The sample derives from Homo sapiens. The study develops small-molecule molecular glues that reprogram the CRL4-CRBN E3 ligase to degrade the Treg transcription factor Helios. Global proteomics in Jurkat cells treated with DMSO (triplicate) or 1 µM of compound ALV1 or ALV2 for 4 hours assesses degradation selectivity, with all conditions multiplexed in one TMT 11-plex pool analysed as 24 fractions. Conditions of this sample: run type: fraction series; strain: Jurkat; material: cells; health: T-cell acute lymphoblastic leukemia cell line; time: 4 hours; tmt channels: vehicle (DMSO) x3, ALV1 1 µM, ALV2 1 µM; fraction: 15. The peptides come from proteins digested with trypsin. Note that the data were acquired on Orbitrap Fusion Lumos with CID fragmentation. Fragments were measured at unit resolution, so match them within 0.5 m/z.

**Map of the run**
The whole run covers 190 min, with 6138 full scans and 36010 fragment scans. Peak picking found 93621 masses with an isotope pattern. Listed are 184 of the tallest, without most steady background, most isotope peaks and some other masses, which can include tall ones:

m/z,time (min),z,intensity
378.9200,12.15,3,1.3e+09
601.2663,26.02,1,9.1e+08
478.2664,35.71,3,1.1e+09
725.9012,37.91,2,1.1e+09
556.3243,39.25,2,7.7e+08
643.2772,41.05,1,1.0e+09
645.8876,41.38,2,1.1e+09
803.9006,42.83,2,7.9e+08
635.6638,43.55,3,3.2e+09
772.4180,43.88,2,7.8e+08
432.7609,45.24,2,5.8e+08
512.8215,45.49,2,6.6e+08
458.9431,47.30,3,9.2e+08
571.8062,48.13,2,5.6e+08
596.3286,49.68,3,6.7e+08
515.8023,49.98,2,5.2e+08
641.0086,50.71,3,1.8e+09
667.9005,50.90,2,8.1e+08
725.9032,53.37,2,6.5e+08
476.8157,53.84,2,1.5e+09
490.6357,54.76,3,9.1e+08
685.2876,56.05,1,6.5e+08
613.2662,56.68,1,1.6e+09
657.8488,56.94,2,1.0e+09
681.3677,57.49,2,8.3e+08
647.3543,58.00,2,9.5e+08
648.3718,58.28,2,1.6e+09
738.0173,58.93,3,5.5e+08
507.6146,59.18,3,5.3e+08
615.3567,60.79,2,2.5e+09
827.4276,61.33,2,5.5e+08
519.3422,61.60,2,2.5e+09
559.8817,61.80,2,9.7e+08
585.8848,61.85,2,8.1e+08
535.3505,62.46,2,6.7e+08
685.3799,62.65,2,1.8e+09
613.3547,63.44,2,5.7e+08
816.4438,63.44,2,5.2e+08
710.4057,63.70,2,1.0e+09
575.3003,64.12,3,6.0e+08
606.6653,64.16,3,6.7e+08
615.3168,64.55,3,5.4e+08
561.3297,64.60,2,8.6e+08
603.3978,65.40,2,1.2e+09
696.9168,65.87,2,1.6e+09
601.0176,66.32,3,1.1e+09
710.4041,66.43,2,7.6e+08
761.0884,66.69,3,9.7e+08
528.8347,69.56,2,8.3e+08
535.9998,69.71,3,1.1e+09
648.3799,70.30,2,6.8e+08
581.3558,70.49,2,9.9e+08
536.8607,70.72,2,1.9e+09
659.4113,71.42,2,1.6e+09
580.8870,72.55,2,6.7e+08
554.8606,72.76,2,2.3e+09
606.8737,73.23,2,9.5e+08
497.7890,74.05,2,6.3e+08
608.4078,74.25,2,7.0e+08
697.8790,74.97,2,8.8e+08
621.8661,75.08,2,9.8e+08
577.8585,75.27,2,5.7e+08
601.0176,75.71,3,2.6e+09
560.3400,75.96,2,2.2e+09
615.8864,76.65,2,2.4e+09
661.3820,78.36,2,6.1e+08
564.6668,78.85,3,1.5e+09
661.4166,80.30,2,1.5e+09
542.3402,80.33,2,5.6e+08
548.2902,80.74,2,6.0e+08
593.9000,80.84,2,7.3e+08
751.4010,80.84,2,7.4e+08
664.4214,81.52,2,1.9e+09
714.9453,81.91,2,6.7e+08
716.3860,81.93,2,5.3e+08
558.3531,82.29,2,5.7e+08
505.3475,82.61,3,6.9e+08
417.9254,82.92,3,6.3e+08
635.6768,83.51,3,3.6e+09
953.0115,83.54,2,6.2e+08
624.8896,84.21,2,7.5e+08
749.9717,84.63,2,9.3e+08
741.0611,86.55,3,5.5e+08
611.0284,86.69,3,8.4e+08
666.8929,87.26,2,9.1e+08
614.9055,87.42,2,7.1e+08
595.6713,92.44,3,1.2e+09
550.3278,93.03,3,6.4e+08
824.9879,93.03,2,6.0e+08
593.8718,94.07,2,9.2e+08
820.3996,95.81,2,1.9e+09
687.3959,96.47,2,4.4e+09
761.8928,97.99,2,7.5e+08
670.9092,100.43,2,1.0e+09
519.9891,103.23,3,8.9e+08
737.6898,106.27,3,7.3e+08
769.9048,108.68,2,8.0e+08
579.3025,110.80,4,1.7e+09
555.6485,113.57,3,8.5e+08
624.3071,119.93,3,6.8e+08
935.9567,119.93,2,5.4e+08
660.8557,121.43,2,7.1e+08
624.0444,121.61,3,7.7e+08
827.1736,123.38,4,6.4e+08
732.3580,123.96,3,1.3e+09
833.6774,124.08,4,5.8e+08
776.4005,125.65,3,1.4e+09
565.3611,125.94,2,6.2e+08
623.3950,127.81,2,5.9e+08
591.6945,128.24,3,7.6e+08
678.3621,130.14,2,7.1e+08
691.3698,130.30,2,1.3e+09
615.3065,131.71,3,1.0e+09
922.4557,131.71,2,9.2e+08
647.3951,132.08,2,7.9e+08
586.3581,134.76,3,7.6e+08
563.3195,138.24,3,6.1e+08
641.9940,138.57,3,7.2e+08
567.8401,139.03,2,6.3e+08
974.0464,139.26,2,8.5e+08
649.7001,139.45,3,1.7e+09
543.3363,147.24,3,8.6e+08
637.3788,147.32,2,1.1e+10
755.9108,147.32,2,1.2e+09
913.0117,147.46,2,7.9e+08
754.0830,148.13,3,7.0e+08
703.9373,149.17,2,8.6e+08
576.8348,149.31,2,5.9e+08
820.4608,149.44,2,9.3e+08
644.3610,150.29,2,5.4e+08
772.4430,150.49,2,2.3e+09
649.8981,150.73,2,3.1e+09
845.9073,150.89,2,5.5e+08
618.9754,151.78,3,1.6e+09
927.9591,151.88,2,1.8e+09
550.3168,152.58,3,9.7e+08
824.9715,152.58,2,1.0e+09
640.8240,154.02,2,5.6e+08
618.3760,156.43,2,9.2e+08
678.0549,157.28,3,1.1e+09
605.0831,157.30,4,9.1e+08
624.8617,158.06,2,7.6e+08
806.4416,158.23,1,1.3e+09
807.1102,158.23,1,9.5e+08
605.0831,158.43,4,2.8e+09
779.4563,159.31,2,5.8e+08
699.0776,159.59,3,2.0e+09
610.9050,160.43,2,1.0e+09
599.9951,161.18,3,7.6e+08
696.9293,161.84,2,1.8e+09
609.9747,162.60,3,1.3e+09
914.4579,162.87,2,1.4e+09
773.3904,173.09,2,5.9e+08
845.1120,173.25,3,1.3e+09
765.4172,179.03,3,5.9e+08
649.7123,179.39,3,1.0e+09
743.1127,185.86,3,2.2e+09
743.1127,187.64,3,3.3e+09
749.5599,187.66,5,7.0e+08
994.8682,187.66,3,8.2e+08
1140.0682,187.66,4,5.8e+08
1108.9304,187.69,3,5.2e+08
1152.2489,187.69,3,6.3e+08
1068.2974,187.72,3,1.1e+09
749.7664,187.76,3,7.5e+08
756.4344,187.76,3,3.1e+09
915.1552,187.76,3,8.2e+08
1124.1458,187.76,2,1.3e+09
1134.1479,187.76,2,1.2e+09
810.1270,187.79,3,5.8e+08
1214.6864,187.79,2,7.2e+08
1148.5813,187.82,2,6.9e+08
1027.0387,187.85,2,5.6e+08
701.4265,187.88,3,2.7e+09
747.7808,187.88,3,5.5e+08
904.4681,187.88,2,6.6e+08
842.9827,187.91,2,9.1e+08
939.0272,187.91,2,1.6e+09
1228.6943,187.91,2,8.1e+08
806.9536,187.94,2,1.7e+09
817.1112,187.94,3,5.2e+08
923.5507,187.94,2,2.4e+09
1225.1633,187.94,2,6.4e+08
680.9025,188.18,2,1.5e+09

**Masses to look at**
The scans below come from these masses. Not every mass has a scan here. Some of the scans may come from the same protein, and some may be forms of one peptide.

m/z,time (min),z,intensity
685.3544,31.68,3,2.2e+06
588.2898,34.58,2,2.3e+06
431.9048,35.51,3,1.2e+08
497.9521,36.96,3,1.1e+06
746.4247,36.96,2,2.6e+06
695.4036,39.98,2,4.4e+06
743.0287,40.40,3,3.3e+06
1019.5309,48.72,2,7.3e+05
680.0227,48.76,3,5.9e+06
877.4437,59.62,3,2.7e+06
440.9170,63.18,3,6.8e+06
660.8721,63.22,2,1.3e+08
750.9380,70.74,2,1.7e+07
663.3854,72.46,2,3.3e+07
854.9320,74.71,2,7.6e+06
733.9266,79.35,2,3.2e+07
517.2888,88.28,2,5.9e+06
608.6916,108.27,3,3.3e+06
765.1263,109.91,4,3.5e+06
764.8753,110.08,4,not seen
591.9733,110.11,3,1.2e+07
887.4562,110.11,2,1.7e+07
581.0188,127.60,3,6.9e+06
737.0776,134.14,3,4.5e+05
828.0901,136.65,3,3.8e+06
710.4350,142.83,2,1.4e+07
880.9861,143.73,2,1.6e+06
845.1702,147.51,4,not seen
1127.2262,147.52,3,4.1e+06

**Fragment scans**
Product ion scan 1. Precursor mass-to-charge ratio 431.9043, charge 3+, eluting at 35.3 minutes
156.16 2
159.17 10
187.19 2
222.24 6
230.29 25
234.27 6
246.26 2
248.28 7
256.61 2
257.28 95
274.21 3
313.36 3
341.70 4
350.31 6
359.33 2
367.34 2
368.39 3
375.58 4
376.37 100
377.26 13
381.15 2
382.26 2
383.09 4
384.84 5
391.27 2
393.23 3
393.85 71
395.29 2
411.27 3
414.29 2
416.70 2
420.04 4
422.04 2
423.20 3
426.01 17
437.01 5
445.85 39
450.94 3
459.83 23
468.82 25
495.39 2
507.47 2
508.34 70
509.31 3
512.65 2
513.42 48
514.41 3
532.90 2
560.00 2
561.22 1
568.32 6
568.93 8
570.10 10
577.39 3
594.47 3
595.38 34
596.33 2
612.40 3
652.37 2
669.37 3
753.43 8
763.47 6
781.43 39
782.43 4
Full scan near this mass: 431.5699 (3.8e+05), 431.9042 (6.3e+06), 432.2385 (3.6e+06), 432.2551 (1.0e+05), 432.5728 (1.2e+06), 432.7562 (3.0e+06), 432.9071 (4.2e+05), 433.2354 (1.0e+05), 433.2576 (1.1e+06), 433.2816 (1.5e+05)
Best match: unidentified

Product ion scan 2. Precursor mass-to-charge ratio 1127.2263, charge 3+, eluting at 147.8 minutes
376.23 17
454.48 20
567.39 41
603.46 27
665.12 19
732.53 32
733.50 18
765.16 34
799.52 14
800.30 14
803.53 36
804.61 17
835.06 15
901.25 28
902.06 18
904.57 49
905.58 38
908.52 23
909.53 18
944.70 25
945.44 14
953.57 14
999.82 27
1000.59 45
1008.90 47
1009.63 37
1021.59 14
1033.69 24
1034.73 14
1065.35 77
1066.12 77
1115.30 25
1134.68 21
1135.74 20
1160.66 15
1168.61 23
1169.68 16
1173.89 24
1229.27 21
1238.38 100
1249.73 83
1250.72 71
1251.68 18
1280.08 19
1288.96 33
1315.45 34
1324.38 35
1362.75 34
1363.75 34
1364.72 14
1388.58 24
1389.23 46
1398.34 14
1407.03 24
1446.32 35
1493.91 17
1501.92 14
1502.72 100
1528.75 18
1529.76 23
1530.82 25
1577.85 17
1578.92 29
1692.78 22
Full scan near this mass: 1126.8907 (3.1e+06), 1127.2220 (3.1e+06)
Best match: (tmt)-SHLPEDLFC(cam)AESAN(deam)SQIDTETAENLK(tmt) picked at isotope +1, probability 70%; (tmt)-SHLPEDLFC(cam)AESANSQIDTETAENLK(tmt) picked at isotope +2, probability 15%; (tmt)-SHLPEDLFC(cam)AESANSQ(deam)IDTETAENLK(tmt) picked at isotope +1, probability 5%
The 1 Da shift has two readings: isotope or deamidation.
From: Zinc finger protein Rlf (RLF, Q13129)
Assignments for the first candidate: y1 = 376.23 | y3 = 603.46 | y4 = 732.53 | y5 = 803.53 | y6 = 904.57 | y7 = 1033.69 | y8 = 1134.68 | y9 = 1249.73 | y10 = 1362.75 | y12 = 1577.85 | y13 = 1692.78 | y23^2 = 1407.03 | b3 = 567.39 | b6 = 908.52 | b7 = 1021.59 | b8 = 1168.61 | b9^2 = 665.12 | b11 = 1528.75 | b11^2 = 765.16 | b16^2 = 1008.90 | b17^2 = 1065.35 | b19^2 = 1173.89 | b20^2 = 1238.38 | b21^2 = 1288.96 | b22^2 = 1324.38 | b23^2 = 1388.58 | b13-H2O^2 = 835.06 | b20-H2O^2 = 1229.27 | b21-NH3^2 or b21-H2O^2 = 1280.08 | y4+i = 733.50 | y5+i = 804.61 | y7+i = 1034.73 | b8+i = 1169.68 | y9+i = 1250.72 | y10+i = 1363.75

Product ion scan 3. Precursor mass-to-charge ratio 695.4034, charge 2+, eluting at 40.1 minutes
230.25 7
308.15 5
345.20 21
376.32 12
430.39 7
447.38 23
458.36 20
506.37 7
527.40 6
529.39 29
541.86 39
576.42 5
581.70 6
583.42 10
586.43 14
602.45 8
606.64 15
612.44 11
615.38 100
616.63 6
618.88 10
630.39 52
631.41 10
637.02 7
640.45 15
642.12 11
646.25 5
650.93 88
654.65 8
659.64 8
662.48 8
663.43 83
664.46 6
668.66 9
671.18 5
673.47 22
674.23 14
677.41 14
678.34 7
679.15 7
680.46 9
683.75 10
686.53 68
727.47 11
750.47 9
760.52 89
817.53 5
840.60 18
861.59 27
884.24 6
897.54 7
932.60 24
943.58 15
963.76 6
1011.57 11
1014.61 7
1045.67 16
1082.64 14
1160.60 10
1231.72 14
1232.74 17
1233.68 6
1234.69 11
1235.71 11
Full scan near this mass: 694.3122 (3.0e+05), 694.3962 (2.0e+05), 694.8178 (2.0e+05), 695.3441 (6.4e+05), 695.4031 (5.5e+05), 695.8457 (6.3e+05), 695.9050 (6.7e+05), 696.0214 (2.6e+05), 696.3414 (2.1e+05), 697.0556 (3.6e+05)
Best match: (tmt)-DLATPSEAK(tmt), probability 99%
From: Ras-responsive element-binding protein 1 (RREB1, Q92766)
Assignments: y1 = 376.32 | y2 = 447.38 | y3 = 576.42 | y4 = 663.43 | y5 = 760.52 | y6 = 861.59 | y7 = 932.60 | y8 = 1045.67 | b1 = 345.20 | b2 = 458.36 | b3 = 529.39 | b4 = 630.39 | b5 = 727.47 | b7 = 943.58 | b8 = 1014.61 | b4-H2O = 612.44 | a4 = 602.45 | precursor-H2O^2 = 686.53 | b4+i = 631.41 | y4+i = 664.46

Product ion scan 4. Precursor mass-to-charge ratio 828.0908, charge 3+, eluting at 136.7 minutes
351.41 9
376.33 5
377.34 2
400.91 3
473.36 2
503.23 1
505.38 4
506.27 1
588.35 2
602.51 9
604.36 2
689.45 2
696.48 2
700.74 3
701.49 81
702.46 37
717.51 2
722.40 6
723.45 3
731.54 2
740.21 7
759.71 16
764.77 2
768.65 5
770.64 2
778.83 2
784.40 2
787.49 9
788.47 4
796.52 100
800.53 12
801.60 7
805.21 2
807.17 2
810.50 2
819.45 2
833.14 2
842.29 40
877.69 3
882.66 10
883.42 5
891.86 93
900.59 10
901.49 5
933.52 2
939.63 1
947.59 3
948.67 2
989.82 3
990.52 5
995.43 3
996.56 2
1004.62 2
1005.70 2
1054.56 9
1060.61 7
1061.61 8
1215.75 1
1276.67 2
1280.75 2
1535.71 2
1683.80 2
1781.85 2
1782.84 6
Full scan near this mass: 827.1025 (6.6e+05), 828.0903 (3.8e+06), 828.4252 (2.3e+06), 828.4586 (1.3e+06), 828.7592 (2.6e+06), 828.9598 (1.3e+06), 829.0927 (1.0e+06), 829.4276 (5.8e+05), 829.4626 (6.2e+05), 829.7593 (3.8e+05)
Best match: (tmt)-QSDNILC(cam)SEDSGFVPVEK(tmt), probability 99%
From: Activating transcription factor 7-interacting protein 2 (ATF7IP2, Q5U623)
Assignments: y1 = 376.33 | y2 = 505.38 | y4 = 701.49 | y4^2 = 351.41 | y5 = 800.53 | y5^2 = 400.91 | y6 = 947.59 | y7 = 1004.62 | b5 = 787.49 | b6 = 900.59 | b7 = 1060.61 | b9 = 1276.67 | b12 = 1535.71 | b12^2 = 768.65 | b13^2 = 842.29 | b14 = 1781.85 | b14^2 = 891.86 | b16^2 = 989.82 | b12-H2O^2 = 759.71 | b13-H2O^2 = 833.14 | b14-H2O^2 = 882.66 | y2+i = 506.27 | y4+i = 702.46 | b5+i = 788.47 | y5+i = 801.60 | b6+i = 901.49 | y6+i = 948.67 | y7+i = 1005.70

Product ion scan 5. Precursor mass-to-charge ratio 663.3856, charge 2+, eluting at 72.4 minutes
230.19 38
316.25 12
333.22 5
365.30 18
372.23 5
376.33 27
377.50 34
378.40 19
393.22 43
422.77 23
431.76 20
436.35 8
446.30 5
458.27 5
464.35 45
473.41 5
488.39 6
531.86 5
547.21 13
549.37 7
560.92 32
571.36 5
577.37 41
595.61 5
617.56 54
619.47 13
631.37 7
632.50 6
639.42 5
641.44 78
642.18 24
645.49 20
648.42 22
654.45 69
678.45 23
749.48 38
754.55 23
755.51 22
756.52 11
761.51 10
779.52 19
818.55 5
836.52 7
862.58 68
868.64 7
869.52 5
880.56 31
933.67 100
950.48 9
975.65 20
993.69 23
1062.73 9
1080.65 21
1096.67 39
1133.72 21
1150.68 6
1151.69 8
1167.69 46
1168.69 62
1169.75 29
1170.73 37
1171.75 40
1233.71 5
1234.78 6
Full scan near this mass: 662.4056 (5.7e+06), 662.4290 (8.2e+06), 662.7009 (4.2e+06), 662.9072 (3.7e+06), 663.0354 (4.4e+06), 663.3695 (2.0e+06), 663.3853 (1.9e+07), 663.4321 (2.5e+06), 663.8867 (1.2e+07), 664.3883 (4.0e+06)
Best match: (tmt)-YALTTTLSAR, probability 99%
From: MYG1 exonuclease (MYG1, Q9HB07)
Assignments: y3 = 333.22 | y6 = 648.42 | y7 = 749.48 | y8 = 862.58 | y8^2 = 431.76 | y9 = 933.67 | b1 = 393.22 | b2 = 464.35 | b3 = 577.37 | b4 = 678.45 | b5 = 779.52 | b6 = 880.56 | b7 = 993.69 | b8 = 1080.65 | b9 = 1151.69 | y3-NH3 = 316.25 | y6-NH3 = 631.37 | y8-H2O^2 = 422.77 | b5-H2O = 761.51 | b7-H2O = 975.65 | b8-H2O = 1062.73 | b9-H2O = 1133.72 | a1 = 365.30 | a2 = 436.35 | a3 = 549.37 | precursor-H2O^2 = 654.45

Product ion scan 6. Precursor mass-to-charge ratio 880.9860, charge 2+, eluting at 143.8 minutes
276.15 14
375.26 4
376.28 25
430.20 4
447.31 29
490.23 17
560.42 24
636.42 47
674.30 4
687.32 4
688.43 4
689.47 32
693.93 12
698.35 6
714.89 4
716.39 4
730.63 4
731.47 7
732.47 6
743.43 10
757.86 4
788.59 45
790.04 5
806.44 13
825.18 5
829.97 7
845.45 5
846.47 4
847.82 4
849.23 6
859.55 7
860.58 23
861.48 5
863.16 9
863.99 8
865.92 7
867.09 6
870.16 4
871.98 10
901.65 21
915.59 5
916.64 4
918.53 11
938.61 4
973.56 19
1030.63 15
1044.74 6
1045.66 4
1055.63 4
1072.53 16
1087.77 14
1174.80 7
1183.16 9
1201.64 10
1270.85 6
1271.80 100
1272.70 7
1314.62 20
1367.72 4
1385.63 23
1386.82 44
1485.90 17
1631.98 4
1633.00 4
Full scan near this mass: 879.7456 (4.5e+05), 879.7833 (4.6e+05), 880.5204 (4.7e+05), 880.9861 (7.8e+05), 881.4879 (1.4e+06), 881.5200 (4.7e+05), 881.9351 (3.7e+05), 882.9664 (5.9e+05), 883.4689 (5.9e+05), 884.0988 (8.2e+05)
Best match: FQVDPSGEIVELAK(tmt), probability 99%
From: MYG1 exonuclease (MYG1, Q9HB07)
Assignments: y1 = 376.28 | y2 = 447.31 | y3 = 560.42 | y4 = 689.47 | y5 = 788.59 | y6 = 901.65 | y7 = 1030.63 | y8 = 1087.77 | y9 = 1174.80 | y10 = 1271.80 | y10^2 = 636.42 | y11 = 1386.82 | y11^2 = 693.93 | y12 = 1485.90 | y12^2 = 743.43 | b2 = 276.15 | b3 = 375.26 | b4 = 490.23 | b6 = 674.30 | b7 = 731.47 | b8 = 860.58 | b9 = 973.56 | b10 = 1072.53 | b11 = 1201.64 | b12 = 1314.62 | b13 = 1385.63 | b10-NH3 = 1055.63 | b13-H2O = 1367.72 | precursor-H2O^2 = 871.98 | b8+i = 861.48 | y10+i = 1272.70

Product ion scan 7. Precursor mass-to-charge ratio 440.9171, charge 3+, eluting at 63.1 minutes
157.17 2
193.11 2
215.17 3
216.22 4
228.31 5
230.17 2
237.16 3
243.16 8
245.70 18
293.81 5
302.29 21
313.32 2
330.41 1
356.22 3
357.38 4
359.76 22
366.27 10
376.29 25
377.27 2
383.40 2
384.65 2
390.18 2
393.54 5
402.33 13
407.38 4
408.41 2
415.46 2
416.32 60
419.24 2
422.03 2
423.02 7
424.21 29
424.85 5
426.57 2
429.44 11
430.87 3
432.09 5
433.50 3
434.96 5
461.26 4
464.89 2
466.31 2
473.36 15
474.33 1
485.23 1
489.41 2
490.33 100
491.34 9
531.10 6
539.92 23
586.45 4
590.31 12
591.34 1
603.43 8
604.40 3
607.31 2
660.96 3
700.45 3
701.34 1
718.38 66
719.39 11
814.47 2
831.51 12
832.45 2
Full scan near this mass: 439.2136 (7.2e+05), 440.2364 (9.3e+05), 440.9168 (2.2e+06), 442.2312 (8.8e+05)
Best match: IEFAEQINK(tmt), probability 99%
From: Pinin (PNN, Q9H307)
Assignments: y1 = 376.29 | y2 = 490.33 | y2^2 = 245.70 | y3 = 603.43 | y3^2 = 302.29 | y4^2 = 366.27 | y5^2 = 430.87 | y7^2 = 539.92 | b2 = 243.16 | b3 = 390.18 | b4 = 461.26 | b5 = 590.31 | b6 = 718.38 | b6^2 = 359.76 | b7 = 831.51 | b7^2 = 416.32 | y3-NH3 = 586.45 | a2 = 215.17 | b8^2 or y2-NH3 = 473.36 | y1+i = 377.27 | y2+i = 491.34 | b5+i = 591.34 | b6+i = 719.39 | b7+i = 832.45

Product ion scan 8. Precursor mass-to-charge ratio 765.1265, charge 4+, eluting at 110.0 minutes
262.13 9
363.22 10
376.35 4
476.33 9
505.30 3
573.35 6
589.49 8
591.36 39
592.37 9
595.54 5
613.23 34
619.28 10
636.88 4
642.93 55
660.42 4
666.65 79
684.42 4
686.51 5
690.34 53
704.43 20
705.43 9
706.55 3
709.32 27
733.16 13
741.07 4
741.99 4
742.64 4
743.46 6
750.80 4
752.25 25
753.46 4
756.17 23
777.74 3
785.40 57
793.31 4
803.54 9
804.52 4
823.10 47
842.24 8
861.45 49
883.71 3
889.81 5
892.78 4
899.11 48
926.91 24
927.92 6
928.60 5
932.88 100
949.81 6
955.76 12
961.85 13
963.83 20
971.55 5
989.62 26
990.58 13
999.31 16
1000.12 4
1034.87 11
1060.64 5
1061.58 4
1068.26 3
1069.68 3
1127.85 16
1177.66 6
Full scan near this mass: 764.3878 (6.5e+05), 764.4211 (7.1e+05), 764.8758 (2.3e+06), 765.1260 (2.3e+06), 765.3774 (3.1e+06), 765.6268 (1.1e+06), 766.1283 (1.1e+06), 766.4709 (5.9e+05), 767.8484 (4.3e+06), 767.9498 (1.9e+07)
Best match: (tmt)-HMLTHTDSQSDAETAAAAGEVLDLTSR picked at isotope +1, probability 95%
From: Ras-responsive element-binding protein 1 (RREB1, Q92766)
Assignments: y2 = 262.13 | y3 = 363.22 | y4 = 476.33 | y5 = 591.36 | y6 = 704.43 | y7 = 803.54 | y9 = 989.62 | y10 = 1060.64 | b11^2 = 741.99 | b15^3 = 619.28 | b16^2 = 963.83 | b16^3 = 642.93 | b17^2 = 999.31 | b17^3 = 666.65 | b18^2 = 1034.87 | b18^3 = 690.34 | b19^3 = 709.32 | b20^2 = 1127.85 | b21^3 = 785.40 | b22^3 = 823.10 | b23^3 = 861.45 | b24^3 = 899.11 | b25^3 = 932.88 | b26^3 = 961.85 | y5-H2O = 573.35 | y6-H2O = 686.51 | y9-H2O = 971.55 | y15-H2O^2 = 743.46 | b20^3 or y15^2 = 752.25 | y5+i = 592.37 | y6+i = 705.43 | y7+i = 804.52 | y9+i = 990.58 | y10+i = 1061.58

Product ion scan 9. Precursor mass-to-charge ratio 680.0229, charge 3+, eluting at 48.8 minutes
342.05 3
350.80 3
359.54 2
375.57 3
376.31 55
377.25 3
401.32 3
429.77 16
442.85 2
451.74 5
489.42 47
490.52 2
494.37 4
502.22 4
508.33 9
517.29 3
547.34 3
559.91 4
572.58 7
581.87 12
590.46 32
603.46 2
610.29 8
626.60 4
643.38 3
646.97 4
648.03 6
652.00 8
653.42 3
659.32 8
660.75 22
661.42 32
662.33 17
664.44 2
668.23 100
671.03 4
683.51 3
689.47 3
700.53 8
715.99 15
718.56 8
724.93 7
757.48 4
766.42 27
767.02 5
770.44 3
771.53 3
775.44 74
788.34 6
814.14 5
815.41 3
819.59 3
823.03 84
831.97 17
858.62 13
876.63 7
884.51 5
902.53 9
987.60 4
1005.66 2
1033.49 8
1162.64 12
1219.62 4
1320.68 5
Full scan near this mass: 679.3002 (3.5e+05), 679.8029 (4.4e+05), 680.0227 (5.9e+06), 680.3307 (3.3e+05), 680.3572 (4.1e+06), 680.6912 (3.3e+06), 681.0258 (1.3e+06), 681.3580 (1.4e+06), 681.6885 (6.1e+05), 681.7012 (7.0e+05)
Best match: (tmt)-SETNPGSMEGTQTLK(tmt), probability 99%
From: Rho GTPase-activating protein 9 (ARHGAP9, Q9BRR9)
Assignments: y1 = 376.31 | y2 = 489.42 | y3 = 590.46 | y4 = 718.56 | y5 = 819.59 | y6 = 876.63 | y7 = 1005.66 | y11^2 = 689.47 | b3 = 547.34 | b4 = 661.42 | b6 = 815.41 | b7 = 902.53 | b7^2 = 451.74 | b8 = 1033.49 | b8^2 = 517.29 | b9 = 1162.64 | b9^2 = 581.87 | b10 = 1219.62 | b10^2 = 610.29 | b11 = 1320.68 | b11^2 = 660.75 | b12^2 = 724.93 | b13^2 = 775.44 | b14^2 = 831.97 | y4-H2O = 700.53 | y6-H2O = 858.62 | y7-H2O = 987.60 | y8-H2O^2 = 559.91 | b4-H2O = 643.38 | b7-H2O = 884.51 | b7-H2O^2 = 442.85 | b8-H2O^2 = 508.33 | b11-H2O^2 = 652.00 | b12-H2O^2 = 715.99 | b13-H2O^2 = 766.42 | b14-H2O^2 = 823.03 | y1+i = 377.25 | y2+i = 490.52 | b4+i = 662.33

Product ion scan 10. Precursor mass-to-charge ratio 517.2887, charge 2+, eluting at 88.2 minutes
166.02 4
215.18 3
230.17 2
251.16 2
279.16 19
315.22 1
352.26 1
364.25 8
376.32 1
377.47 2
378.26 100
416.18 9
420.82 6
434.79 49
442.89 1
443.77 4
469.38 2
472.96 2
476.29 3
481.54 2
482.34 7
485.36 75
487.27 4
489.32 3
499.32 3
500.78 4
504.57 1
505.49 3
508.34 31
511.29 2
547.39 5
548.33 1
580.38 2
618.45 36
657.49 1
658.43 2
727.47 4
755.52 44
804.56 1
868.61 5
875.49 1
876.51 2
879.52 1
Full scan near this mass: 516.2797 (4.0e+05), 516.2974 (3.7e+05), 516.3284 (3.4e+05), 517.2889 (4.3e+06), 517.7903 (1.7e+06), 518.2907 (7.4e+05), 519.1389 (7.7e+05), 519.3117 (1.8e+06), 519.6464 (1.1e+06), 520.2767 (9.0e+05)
Best match: (tmt)-FGLAHLM(ox), probability 99%
From: Ubiquitin-fold modifier-conjugating enzyme 1 (UFC1, Q9Y3C8)
Assignments: y1 = 166.02 | y2 = 279.16 | y3 = 416.18 | y4 = 487.27 | b1 = 377.47 | b3 = 547.39 | b4 = 618.45 | b5 = 755.52 | b5^2 = 378.26 | b6 = 868.61 | b6^2 = 434.79 | a5 = 727.47 | precursor-H2O^2 = 508.34 | b3+i = 548.33

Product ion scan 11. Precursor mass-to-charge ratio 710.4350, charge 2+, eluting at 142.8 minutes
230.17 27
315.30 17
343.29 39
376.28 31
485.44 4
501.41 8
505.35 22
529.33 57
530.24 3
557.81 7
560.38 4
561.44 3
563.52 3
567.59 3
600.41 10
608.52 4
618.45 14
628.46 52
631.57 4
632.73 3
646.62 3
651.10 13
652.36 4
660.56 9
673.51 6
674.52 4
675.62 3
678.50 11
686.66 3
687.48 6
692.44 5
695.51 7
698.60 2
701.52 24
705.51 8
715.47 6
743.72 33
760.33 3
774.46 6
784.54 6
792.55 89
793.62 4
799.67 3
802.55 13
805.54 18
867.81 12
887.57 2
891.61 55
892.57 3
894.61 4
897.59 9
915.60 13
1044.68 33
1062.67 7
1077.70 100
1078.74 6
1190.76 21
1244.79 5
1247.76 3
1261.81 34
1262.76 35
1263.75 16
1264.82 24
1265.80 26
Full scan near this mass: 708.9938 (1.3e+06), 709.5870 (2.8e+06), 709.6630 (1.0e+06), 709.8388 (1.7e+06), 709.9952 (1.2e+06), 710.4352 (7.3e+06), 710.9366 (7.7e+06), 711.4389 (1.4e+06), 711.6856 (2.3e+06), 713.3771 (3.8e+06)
Best match: (tmt)-LWVSSLEK(tmt), probability 99%
From: Cyclic AMP-dependent transcription factor ATF-7 (ATF7, P17544)
Assignments: y1 = 376.28 | y2 = 505.35 | y3 = 618.45 | y4 = 705.51 | y5 = 792.55 | y6 = 891.61 | y7 = 1077.70 | b1 = 343.29 | b2 = 529.33 | b3 = 628.46 | b4 = 715.47 | b5 = 802.55 | b6 = 915.60 | b7 = 1044.68 | y5-H2O = 774.46 | b5-H2O = 784.54 | b6-H2O = 897.59 | a1 = 315.30 | a2 = 501.41 | a6 = 887.57 | a3 or y3-H2O = 600.41 | precursor-H2O^2 = 701.52 | b2+i = 530.24 | y5+i = 793.62 | y6+i = 892.57 | y7+i = 1078.74

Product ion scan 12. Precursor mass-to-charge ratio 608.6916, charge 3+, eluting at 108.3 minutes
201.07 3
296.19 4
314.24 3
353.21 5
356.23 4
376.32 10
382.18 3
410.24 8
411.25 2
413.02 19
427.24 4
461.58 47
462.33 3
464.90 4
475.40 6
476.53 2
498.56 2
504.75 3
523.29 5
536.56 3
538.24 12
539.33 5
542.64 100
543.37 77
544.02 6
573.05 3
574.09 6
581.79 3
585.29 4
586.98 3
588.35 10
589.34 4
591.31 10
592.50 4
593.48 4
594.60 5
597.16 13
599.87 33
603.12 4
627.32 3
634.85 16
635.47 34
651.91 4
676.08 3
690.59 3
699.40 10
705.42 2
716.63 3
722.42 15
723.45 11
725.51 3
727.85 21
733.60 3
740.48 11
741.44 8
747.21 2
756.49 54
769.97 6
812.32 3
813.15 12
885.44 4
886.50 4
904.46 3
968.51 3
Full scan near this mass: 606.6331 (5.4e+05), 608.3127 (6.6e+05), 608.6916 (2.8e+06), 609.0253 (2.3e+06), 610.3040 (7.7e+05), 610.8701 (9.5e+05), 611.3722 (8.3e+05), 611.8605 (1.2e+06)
Best match: EALGGQALYPHVLVK(tmt), probability 99%
From: Heterogeneous nuclear ribonucleoprotein U-like protein 1 (HNRNPUL1, Q9BUJ2)
Assignments: y1 = 376.32 | y2 = 475.40 | y3 = 588.35 | y5^2 = 413.02 | y6^2 = 461.58 | y8^2 = 599.87 | y9^2 = 634.85 | y10^2 = 699.40 | y11^2 = 727.85 | b2 = 201.07 | b7 = 627.32 | b8 = 740.48 | b3-H2O = 296.19 | b4-H2O = 353.21 | b5-H2O = 410.24 | b6-H2O = 538.24 | b8-H2O = 722.42 | b5-H2O+i = 411.25 | y2+i = 476.53 | y3+i = 589.34

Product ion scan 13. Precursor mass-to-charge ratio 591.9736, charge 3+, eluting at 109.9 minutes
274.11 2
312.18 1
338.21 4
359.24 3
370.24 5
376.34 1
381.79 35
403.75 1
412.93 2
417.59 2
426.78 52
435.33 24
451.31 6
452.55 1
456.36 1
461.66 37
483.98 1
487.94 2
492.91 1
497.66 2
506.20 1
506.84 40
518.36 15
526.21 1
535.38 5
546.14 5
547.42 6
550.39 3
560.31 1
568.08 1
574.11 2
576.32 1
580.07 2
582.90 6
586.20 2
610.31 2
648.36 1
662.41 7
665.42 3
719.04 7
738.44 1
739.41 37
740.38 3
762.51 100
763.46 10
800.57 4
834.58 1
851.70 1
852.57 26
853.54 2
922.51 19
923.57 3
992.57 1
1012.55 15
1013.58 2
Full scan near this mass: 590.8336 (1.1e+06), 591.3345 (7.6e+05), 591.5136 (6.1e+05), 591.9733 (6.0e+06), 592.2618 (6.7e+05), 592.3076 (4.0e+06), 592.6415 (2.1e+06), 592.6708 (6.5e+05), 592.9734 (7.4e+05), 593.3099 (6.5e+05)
Best match: (tmt)-EPPGELC(cam)PDVLYR, probability 99%
From: Protein misato homolog 1 (MSTO1, Q9BUK6)
Assignments: y2 = 338.21 | y3 = 451.31 | y4 = 550.39 | y5 = 665.42 | y6 = 762.51 | y6^2 = 381.79 | y7 = 922.51 | y7^2 = 461.66 | y8^2 = 518.36 | y9^2 = 582.90 | b1 = 359.24 | b4 = 610.31 | b5 = 739.41 | b6 = 852.57 | b6^2 = 426.78 | b7 = 1012.55 | b7^2 = 506.84 | b10^2 = 662.41 | b11^2 = 719.04 | b12^2 = 800.57 | b3-H2O = 535.38 | precursor-H2O^3 = 586.20 | b5+i = 740.38 | y6+i = 763.46 | b6+i = 853.54 | y7+i = 923.57 | b7+i = 1013.58

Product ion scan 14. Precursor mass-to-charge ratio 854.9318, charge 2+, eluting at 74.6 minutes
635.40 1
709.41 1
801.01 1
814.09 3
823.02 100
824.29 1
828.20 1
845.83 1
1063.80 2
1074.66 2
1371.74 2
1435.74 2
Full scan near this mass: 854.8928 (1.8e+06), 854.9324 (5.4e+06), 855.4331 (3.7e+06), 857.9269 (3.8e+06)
Best match: (tmt)-SGM(ox)NPIQTMTEVR, probability 85%; none of these, probability 15%
From: T-complex protein 1 subunit epsilon (CCT5, P48643)
Assignments: b11 = 1435.74

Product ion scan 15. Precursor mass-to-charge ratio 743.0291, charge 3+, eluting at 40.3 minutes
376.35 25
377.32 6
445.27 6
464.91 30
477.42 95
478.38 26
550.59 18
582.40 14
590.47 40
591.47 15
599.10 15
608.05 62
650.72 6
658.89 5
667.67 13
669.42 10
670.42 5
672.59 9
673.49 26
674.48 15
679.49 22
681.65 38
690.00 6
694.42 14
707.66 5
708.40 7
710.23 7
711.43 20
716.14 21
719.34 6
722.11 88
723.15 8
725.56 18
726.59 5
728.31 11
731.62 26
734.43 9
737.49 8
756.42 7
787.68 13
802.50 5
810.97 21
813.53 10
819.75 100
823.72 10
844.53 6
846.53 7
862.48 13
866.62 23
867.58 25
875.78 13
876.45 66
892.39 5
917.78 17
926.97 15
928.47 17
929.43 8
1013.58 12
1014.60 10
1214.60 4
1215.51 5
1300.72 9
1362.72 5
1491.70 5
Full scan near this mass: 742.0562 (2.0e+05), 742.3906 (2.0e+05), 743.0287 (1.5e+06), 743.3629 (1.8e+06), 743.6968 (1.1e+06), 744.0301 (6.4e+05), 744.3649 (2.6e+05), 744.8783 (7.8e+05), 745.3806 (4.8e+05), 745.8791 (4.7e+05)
Best match: (tmt)-SQHSSGN(deam)GNDFEM(ox)ITK(tmt), probability 90%; (tmt)-SQHSSGNGN(deam)DFEM(ox)ITK(tmt), probability 5%
Same sequence; the site is what is uncertain.
From: Translocation protein SEC62 (SEC62, Q99442)
Assignments for the first candidate: y1 = 376.35 | y2 = 477.42 | y3 = 590.47 | y4 = 737.49 | y5 = 866.62 | y6 = 1013.58 | y9^2 = 650.72 | y13^2 = 823.72 | b2 = 445.27 | b3 = 582.40 | b4 = 669.42 | b5 = 756.42 | b6 = 813.53 | b7 = 928.47 | b7^2 = 464.91 | b9^2 = 550.59 | b10 = 1214.60 | b10^2 = 608.05 | b11^2 = 681.65 | b13^2 = 819.75 | b14^2 = 875.78 | b11-H2O^2 = 672.59 | y1+i = 377.32 | y2+i = 478.38 | y3+i = 591.47 | b4+i = 670.42 | b7+i = 929.43

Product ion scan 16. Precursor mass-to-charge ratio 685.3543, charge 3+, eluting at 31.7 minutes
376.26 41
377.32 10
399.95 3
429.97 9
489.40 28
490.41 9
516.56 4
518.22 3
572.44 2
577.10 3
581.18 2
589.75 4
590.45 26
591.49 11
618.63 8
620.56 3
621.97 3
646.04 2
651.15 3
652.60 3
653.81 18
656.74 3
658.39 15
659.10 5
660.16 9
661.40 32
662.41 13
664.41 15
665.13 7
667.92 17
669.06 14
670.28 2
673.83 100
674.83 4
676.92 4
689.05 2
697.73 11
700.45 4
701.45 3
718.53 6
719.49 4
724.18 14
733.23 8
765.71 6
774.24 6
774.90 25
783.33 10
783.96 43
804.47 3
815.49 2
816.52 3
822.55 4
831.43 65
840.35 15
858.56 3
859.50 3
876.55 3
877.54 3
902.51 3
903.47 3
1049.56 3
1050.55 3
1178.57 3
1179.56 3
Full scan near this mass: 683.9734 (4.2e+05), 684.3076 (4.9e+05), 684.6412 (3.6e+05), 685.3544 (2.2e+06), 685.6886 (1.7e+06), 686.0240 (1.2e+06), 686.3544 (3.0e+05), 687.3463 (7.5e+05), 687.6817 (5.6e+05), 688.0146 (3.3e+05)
Against scan 9, this peptide measures about 15.99 Da heavier. Shared peaks include that scan's b4, b6, b7, y1, y2, y3, y4 and y6. Moved by the same mass, divided by the ion's charge: scan 9's b8 to 1049.56, b9 to 1178.57, b13^2 to 783.33, b14^2 to 840.35, y11^2 to 697.73.
Best match: (tmt)-SETNPGSM(ox)EGTQTLK(tmt), probability 99%
From: Rho GTPase-activating protein 9 (ARHGAP9, Q9BRR9)
Assignments: y1 = 376.26 | y2 = 489.40 | y3 = 590.45 | y4 = 718.53 | y6 = 876.55 | y9^2 = 620.56 | y11^2 = 697.73 | b4 = 661.40 | b6 = 815.49 | b7 = 902.51 | b8 = 1049.56 | b9 = 1178.57 | b13^2 = 783.33 | b14^2 = 840.35 | y3-H2O = 572.44 | y4-H2O = 700.45 | y6-H2O = 858.56 | y6-NH3 = 859.50 | b11-H2O^2 = 660.16 | b12-H2O^2 = 724.18 | y1+i = 377.32 | y2+i = 490.41 | y3+i = 591.49 | b4+i = 662.41 | b9+i = 1179.56

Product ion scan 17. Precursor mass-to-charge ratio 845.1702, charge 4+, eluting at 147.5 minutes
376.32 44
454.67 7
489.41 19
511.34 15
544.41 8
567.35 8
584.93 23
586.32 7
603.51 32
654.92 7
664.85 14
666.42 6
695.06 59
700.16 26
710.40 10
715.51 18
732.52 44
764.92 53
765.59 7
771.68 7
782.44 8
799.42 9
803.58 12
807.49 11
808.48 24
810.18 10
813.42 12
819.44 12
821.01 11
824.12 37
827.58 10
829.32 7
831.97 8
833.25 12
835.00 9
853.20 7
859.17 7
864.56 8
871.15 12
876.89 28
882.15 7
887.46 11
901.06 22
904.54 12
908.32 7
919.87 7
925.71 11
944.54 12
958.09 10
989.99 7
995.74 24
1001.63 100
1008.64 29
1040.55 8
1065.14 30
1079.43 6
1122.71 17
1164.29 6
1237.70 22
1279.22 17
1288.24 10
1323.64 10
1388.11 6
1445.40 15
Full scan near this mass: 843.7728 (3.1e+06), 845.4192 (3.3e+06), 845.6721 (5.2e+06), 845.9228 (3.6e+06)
Best match: (tmt)-SHLPEDLFC(cam)AESANSQIDTETAENLK(tmt), probability 99%
From: Zinc finger protein Rlf (RLF, Q13129)
Assignments: y1 = 376.32 | y2 = 489.41 | y3 = 603.51 | y4 = 732.52 | y5 = 803.58 | y6 = 904.54 | y14^2 = 882.15 | y15^2 = 925.71 | y16^2 = 989.99 | b3 = 567.35 | b6^2 = 454.67 | b7^2 = 511.34 | b8^2 = 584.93 | b9^2 = 664.85 | b11^2 = 764.92 | b12^2 = 808.48 | b14^2 = 901.06 | b15^2 = 944.54 | b16^2 = 1008.64 | b17^2 = 1065.14 | b18^2 = 1122.71 | b20^2 = 1237.70 | b21^2 = 1288.24 | b22^2 = 1323.64 | b23^2 = 1388.11 | b24^2 = 1445.40 | y4-NH3 = 715.51 | b13-H2O^2 = 835.00 | b19-H2O^2 = 1164.29 | b21-H2O^2 = 1279.22

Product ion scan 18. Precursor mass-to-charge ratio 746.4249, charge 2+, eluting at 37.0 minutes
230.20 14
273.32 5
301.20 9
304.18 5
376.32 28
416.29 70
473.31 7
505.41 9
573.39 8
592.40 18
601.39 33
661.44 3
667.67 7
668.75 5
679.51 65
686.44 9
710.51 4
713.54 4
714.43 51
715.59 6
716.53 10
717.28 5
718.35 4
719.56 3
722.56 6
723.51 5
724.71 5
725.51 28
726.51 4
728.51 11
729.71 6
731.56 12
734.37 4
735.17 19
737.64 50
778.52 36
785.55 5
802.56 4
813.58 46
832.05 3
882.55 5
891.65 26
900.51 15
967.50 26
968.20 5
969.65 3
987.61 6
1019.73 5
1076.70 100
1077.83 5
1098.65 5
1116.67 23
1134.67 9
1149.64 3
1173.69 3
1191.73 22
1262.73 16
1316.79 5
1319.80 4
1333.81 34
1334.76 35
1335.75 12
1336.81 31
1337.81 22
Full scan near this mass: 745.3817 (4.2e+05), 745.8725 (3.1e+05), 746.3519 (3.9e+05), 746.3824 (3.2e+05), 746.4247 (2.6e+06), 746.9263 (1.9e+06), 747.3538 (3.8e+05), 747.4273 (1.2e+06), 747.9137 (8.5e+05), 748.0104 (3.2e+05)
Best match: (tmt)-ADGQLVSSEK(tmt), probability 99%
From: Nuclear body protein SP140-like protein (SP140L, Q9H930)
Assignments: y1 = 376.32 | y2 = 505.41 | y3 = 592.40 | y4 = 679.51 | y5 = 778.52 | y6 = 891.65 | y7 = 1019.73 | y8 = 1076.70 | y9 = 1191.73 | b1 = 301.20 | b2 = 416.29 | b3 = 473.31 | b4 = 601.39 | b5 = 714.43 | b6 = 813.58 | b7 = 900.51 | b8 = 987.61 | b9 = 1116.67 | y4-H2O = 661.44 | y9-H2O = 1173.69 | b7-H2O = 882.55 | b8-H2O = 969.65 | b9-H2O = 1098.65 | a1 = 273.32 | a4 = 573.39 | a5 = 686.44 | a6 = 785.55 | precursor-H2O^2 = 737.64 | b5+i = 715.59 | y8+i = 1077.83

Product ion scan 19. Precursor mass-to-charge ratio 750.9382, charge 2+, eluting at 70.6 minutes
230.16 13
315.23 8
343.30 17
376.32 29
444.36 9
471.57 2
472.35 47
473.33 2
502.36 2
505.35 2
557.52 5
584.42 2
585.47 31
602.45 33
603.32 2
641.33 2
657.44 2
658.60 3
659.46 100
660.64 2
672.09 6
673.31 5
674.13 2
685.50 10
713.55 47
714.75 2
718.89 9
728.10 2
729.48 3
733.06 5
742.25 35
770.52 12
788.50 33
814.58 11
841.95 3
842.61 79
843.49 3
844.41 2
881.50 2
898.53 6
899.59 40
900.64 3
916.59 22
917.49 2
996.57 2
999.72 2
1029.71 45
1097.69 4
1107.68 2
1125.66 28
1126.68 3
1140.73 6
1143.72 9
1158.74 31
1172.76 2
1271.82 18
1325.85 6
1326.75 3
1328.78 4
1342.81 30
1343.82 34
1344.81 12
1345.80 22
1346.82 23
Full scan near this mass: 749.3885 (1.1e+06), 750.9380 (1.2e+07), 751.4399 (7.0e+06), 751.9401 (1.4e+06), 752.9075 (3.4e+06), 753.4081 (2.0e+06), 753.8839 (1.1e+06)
Best match: (tmt)-LELQEGPEK(tmt), probability 99%
From: Docking protein 2 (DOK2, O60496)
Assignments: y1 = 376.32 | y2 = 505.35 | y3 = 602.45 | y4 = 659.46 | y5 = 788.50 | y6 = 916.59 | y7 = 1029.71 | y8 = 1158.74 | b1 = 343.30 | b2 = 472.35 | b3 = 585.47 | b4 = 713.55 | b5 = 842.61 | b6 = 899.59 | b7 = 996.57 | b8 = 1125.66 | y3-H2O = 584.42 | y5-H2O = 770.52 | y6-H2O = 898.53 | y8-H2O = 1140.73 | b8-H2O = 1107.68 | a1 = 315.23 | a2 = 444.36 | a3 = 557.52 | a4 = 685.50 | a5 = 814.58 | a8 = 1097.69 | precursor-H2O^2 = 742.25 | b2+i = 473.33 | y3+i = 603.32 | y4+i = 660.64 | b4+i = 714.75 | b5+i = 843.49 | b6+i = 900.64 | y6+i = 917.49 | b8+i = 1126.68

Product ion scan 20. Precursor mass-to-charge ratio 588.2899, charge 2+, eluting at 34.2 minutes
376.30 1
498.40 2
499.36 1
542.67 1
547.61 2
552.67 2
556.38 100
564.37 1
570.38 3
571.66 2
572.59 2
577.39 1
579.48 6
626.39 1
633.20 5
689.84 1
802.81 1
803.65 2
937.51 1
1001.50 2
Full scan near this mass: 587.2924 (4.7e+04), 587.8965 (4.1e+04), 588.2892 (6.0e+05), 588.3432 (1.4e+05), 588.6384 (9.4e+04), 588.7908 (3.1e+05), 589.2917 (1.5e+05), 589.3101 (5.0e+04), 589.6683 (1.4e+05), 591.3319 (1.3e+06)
Best match: (tmt)-FNYM(ox)AER, probability 60%; none of these, probability 40%
From: SH2/SH3 adapter protein NCK1 (NCK1, P16333), if the peptide is right
Assignments: b6 = 1001.50 | precursor-H2O^2 = 579.48

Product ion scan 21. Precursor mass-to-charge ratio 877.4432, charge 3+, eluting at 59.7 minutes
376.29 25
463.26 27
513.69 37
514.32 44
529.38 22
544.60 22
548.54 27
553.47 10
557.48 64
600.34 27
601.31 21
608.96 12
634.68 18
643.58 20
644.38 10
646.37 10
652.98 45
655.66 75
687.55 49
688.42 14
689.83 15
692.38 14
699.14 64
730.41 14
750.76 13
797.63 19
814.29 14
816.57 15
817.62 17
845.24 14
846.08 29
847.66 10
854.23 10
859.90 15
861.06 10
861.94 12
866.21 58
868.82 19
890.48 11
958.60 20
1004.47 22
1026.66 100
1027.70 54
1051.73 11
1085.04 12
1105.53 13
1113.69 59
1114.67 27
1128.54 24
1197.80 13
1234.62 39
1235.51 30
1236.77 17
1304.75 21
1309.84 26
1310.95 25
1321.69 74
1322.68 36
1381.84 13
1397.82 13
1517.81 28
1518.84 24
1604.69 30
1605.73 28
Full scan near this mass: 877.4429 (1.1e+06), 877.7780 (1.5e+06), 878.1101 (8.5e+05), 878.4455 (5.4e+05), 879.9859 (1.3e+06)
Best match: (tmt)-EGLSNC(cam)NTESPVSPLESHSK(tmt), probability 99%
From: Activating transcription factor 7-interacting protein 2 (ATF7IP2, Q5U623)
Assignments: y1 = 376.29 | y2 = 463.26 | y3 = 600.34 | y4 = 687.55 | y5 = 816.57 | y7 = 1026.66 | y8 = 1113.69 | y8^2 = 557.48 | y10 = 1309.84 | y10^2 = 655.66 | y11^2 = 699.14 | y13^2 = 814.29 | y15^3 = 634.68 | y17^2 = 1051.73 | b3 = 529.38 | b5 = 730.41 | b6 = 890.48 | b7 = 1004.47 | b8 = 1105.53 | b8^2 = 553.47 | b9 = 1234.62 | b10 = 1321.69 | b12 = 1517.81 | b13 = 1604.69 | y4+i = 688.42 | y7+i = 1027.70 | y8+i = 1114.67 | b9+i = 1235.51 | y10+i = 1310.95 | b10+i = 1322.68 | b12+i = 1518.84 | b13+i = 1605.73

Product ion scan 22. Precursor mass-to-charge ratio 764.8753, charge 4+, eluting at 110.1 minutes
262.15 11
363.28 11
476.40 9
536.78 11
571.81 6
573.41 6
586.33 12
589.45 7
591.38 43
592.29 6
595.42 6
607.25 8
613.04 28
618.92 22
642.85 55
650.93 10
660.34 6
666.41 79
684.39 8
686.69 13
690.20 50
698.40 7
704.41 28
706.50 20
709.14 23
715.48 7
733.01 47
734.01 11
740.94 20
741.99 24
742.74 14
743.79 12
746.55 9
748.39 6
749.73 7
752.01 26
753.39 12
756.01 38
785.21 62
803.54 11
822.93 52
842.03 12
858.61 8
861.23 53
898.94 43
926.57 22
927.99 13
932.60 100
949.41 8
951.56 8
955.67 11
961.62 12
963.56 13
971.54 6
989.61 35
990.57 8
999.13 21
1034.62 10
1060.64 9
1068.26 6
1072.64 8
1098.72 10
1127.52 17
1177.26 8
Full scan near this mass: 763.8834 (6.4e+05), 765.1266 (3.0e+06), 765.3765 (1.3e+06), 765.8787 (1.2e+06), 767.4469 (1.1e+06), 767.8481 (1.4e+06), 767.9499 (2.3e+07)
Best match: (tmt)-HMLTHTDSQSDAETAAAAGEVLDLTSR, probability 99%
From: Ras-responsive element-binding protein 1 (RREB1, Q92766)
Assignments: y2 = 262.15 | y3 = 363.28 | y4 = 476.40 | y5 = 591.38 | y6 = 704.41 | y7 = 803.54 | y8 = 932.60 | y9 = 989.61 | y10 = 1060.64 | b11^2 = 741.99 | b13^2 = 842.03 | b14^3 = 595.42 | b15^2 = 927.99 | b16^2 = 963.56 | b16^3 = 642.85 | b17^2 = 999.13 | b17^3 = 666.41 | b18^2 = 1034.62 | b18^3 = 690.20 | b20^2 = 1127.52 | b21^2 = 1177.26 | b21^3 = 785.21 | b22^3 = 822.93 | b23^3 = 861.23 | b24^3 = 898.94 | y5-H2O = 573.41 | y9-H2O = 971.54 | y5+i = 592.29 | y9+i = 990.57

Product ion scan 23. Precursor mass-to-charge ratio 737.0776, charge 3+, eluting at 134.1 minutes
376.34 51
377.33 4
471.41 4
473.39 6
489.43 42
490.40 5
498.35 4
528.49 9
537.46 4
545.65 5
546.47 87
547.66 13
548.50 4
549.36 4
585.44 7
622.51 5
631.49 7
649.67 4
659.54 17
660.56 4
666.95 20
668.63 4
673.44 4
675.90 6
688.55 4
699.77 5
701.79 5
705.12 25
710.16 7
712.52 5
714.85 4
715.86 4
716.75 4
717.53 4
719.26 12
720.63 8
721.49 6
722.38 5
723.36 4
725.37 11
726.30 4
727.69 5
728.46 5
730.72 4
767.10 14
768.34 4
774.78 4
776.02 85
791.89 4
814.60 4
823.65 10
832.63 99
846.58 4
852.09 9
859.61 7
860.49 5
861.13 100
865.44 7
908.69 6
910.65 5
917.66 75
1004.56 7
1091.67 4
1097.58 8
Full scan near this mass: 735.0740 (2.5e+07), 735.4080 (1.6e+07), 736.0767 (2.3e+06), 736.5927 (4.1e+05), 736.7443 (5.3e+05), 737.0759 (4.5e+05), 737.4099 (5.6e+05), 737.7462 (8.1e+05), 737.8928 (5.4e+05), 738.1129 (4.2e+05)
Best match: (tmt)-ELLM(ox)NGTSSTAEAIGLK(tmt), probability 99%
From: Double-stranded RNA-binding protein Staufen homolog 2 (STAU2, Q9NUL3)
Assignments: y1 = 376.34 | y2 = 489.43 | y3 = 546.47 | y4 = 659.54 | y6 = 859.61 | b3 = 585.44 | b5 = 846.58 | b7 = 1004.56 | b8 = 1091.67 | b11^2 = 675.90 | b13^2 = 776.02 | b14^2 = 832.63 | b15^2 = 861.13 | b16^2 = 917.66 | y2-H2O = 471.41 | y3-H2O = 528.49 | y5-H2O = 712.52 | b11-H2O^2 = 666.95 | b13-H2O^2 = 767.10 | b14-H2O^2 = 823.65 | b15-H2O^2 = 852.09 | y1+i = 377.33 | y2+i = 490.40 | y3+i = 547.66 | y4+i = 660.56

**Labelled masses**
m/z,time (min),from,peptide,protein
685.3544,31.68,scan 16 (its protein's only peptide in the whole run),(tmt)-SETNPGSM(ox)EGTQTLK(tmt),ARHGAP9 (rests on one peptide)
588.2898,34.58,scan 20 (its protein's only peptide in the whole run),(tmt)-FNYM(ox)AER (uncertain),"NCK1, if the peptide is right (rests on one peptide)"
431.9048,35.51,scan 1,not assigned,-
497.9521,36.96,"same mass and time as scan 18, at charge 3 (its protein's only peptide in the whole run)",(tmt)-ADGQLVSSEK(tmt),SP140L (rests on one peptide)
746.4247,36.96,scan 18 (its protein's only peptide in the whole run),(tmt)-ADGQLVSSEK(tmt),SP140L (rests on one peptide)
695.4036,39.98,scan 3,(tmt)-DLATPSEAK(tmt),RREB1
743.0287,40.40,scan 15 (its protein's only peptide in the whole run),(tmt)-SQHSSGN(deam)GNDFEM(ox)ITK(tmt) (site uncertain),SEC62 (rests on one peptide)
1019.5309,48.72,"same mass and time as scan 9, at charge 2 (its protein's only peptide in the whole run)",(tmt)-SETNPGSMEGTQTLK(tmt),ARHGAP9 (rests on one peptide)
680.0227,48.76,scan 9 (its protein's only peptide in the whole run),(tmt)-SETNPGSMEGTQTLK(tmt),ARHGAP9 (rests on one peptide)
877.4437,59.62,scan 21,(tmt)-EGLSNC(cam)NTESPVSPLESHSK(tmt),ATF7IP2
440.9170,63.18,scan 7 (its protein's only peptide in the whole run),IEFAEQINK(tmt),PNN (rests on one peptide)
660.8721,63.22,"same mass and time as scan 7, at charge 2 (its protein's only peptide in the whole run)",IEFAEQINK(tmt),PNN (rests on one peptide)
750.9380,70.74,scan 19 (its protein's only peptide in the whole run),(tmt)-LELQEGPEK(tmt),DOK2 (rests on one peptide)
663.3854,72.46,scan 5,(tmt)-YALTTTLSAR,MYG1
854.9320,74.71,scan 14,(tmt)-SGM(ox)NPIQTMTEVR,CCT5
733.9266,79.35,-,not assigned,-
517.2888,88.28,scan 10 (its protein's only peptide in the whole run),(tmt)-FGLAHLM(ox),UFC1 (rests on one peptide)
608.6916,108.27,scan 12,EALGGQALYPHVLVK(tmt),HNRNPUL1
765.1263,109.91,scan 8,(tmt)-HMLTHTDSQSDAETAAAAGEVLDLTSR picked at isotope +1,RREB1
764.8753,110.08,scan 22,(tmt)-HMLTHTDSQSDAETAAAAGEVLDLTSR,RREB1
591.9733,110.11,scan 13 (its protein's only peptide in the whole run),(tmt)-EPPGELC(cam)PDVLYR,MSTO1 (rests on one peptide)
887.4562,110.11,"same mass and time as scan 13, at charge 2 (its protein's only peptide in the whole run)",(tmt)-EPPGELC(cam)PDVLYR,MSTO1 (rests on one peptide)
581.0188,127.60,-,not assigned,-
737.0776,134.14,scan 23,(tmt)-ELLM(ox)NGTSSTAEAIGLK(tmt),STAU2
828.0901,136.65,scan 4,(tmt)-QSDNILC(cam)SEDSGFVPVEK(tmt),ATF7IP2
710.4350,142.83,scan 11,(tmt)-LWVSSLEK(tmt),ATF7
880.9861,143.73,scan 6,FQVDPSGEIVELAK(tmt),MYG1
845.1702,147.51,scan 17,(tmt)-SHLPEDLFC(cam)AESANSQIDTETAENLK(tmt),RLF
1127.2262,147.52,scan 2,(tmt)-SHLPEDLFC(cam)AESAN(deam)SQIDTETAENLK(tmt) picked at isotope +1 (uncertain),RLF

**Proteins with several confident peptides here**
- Scans 3, 8 and 22: 2 peptides of Ras-responsive element-binding protein 1 (RREB1, Q92766). These scans cover residues 949-957 and 1264-1290 of its 1687 residues.
- Scans 4 and 21: 2 peptides of Activating transcription factor 7-interacting protein 2 (ATF7IP2, Q5U623). These scans cover residues 214-231 and 509-528 of its 682 residues.
- Scans 5 and 6: 2 peptides of MYG1 exonuclease (MYG1, Q9HB07). These scans cover residues 189-198 and 254-267 of its 376 residues.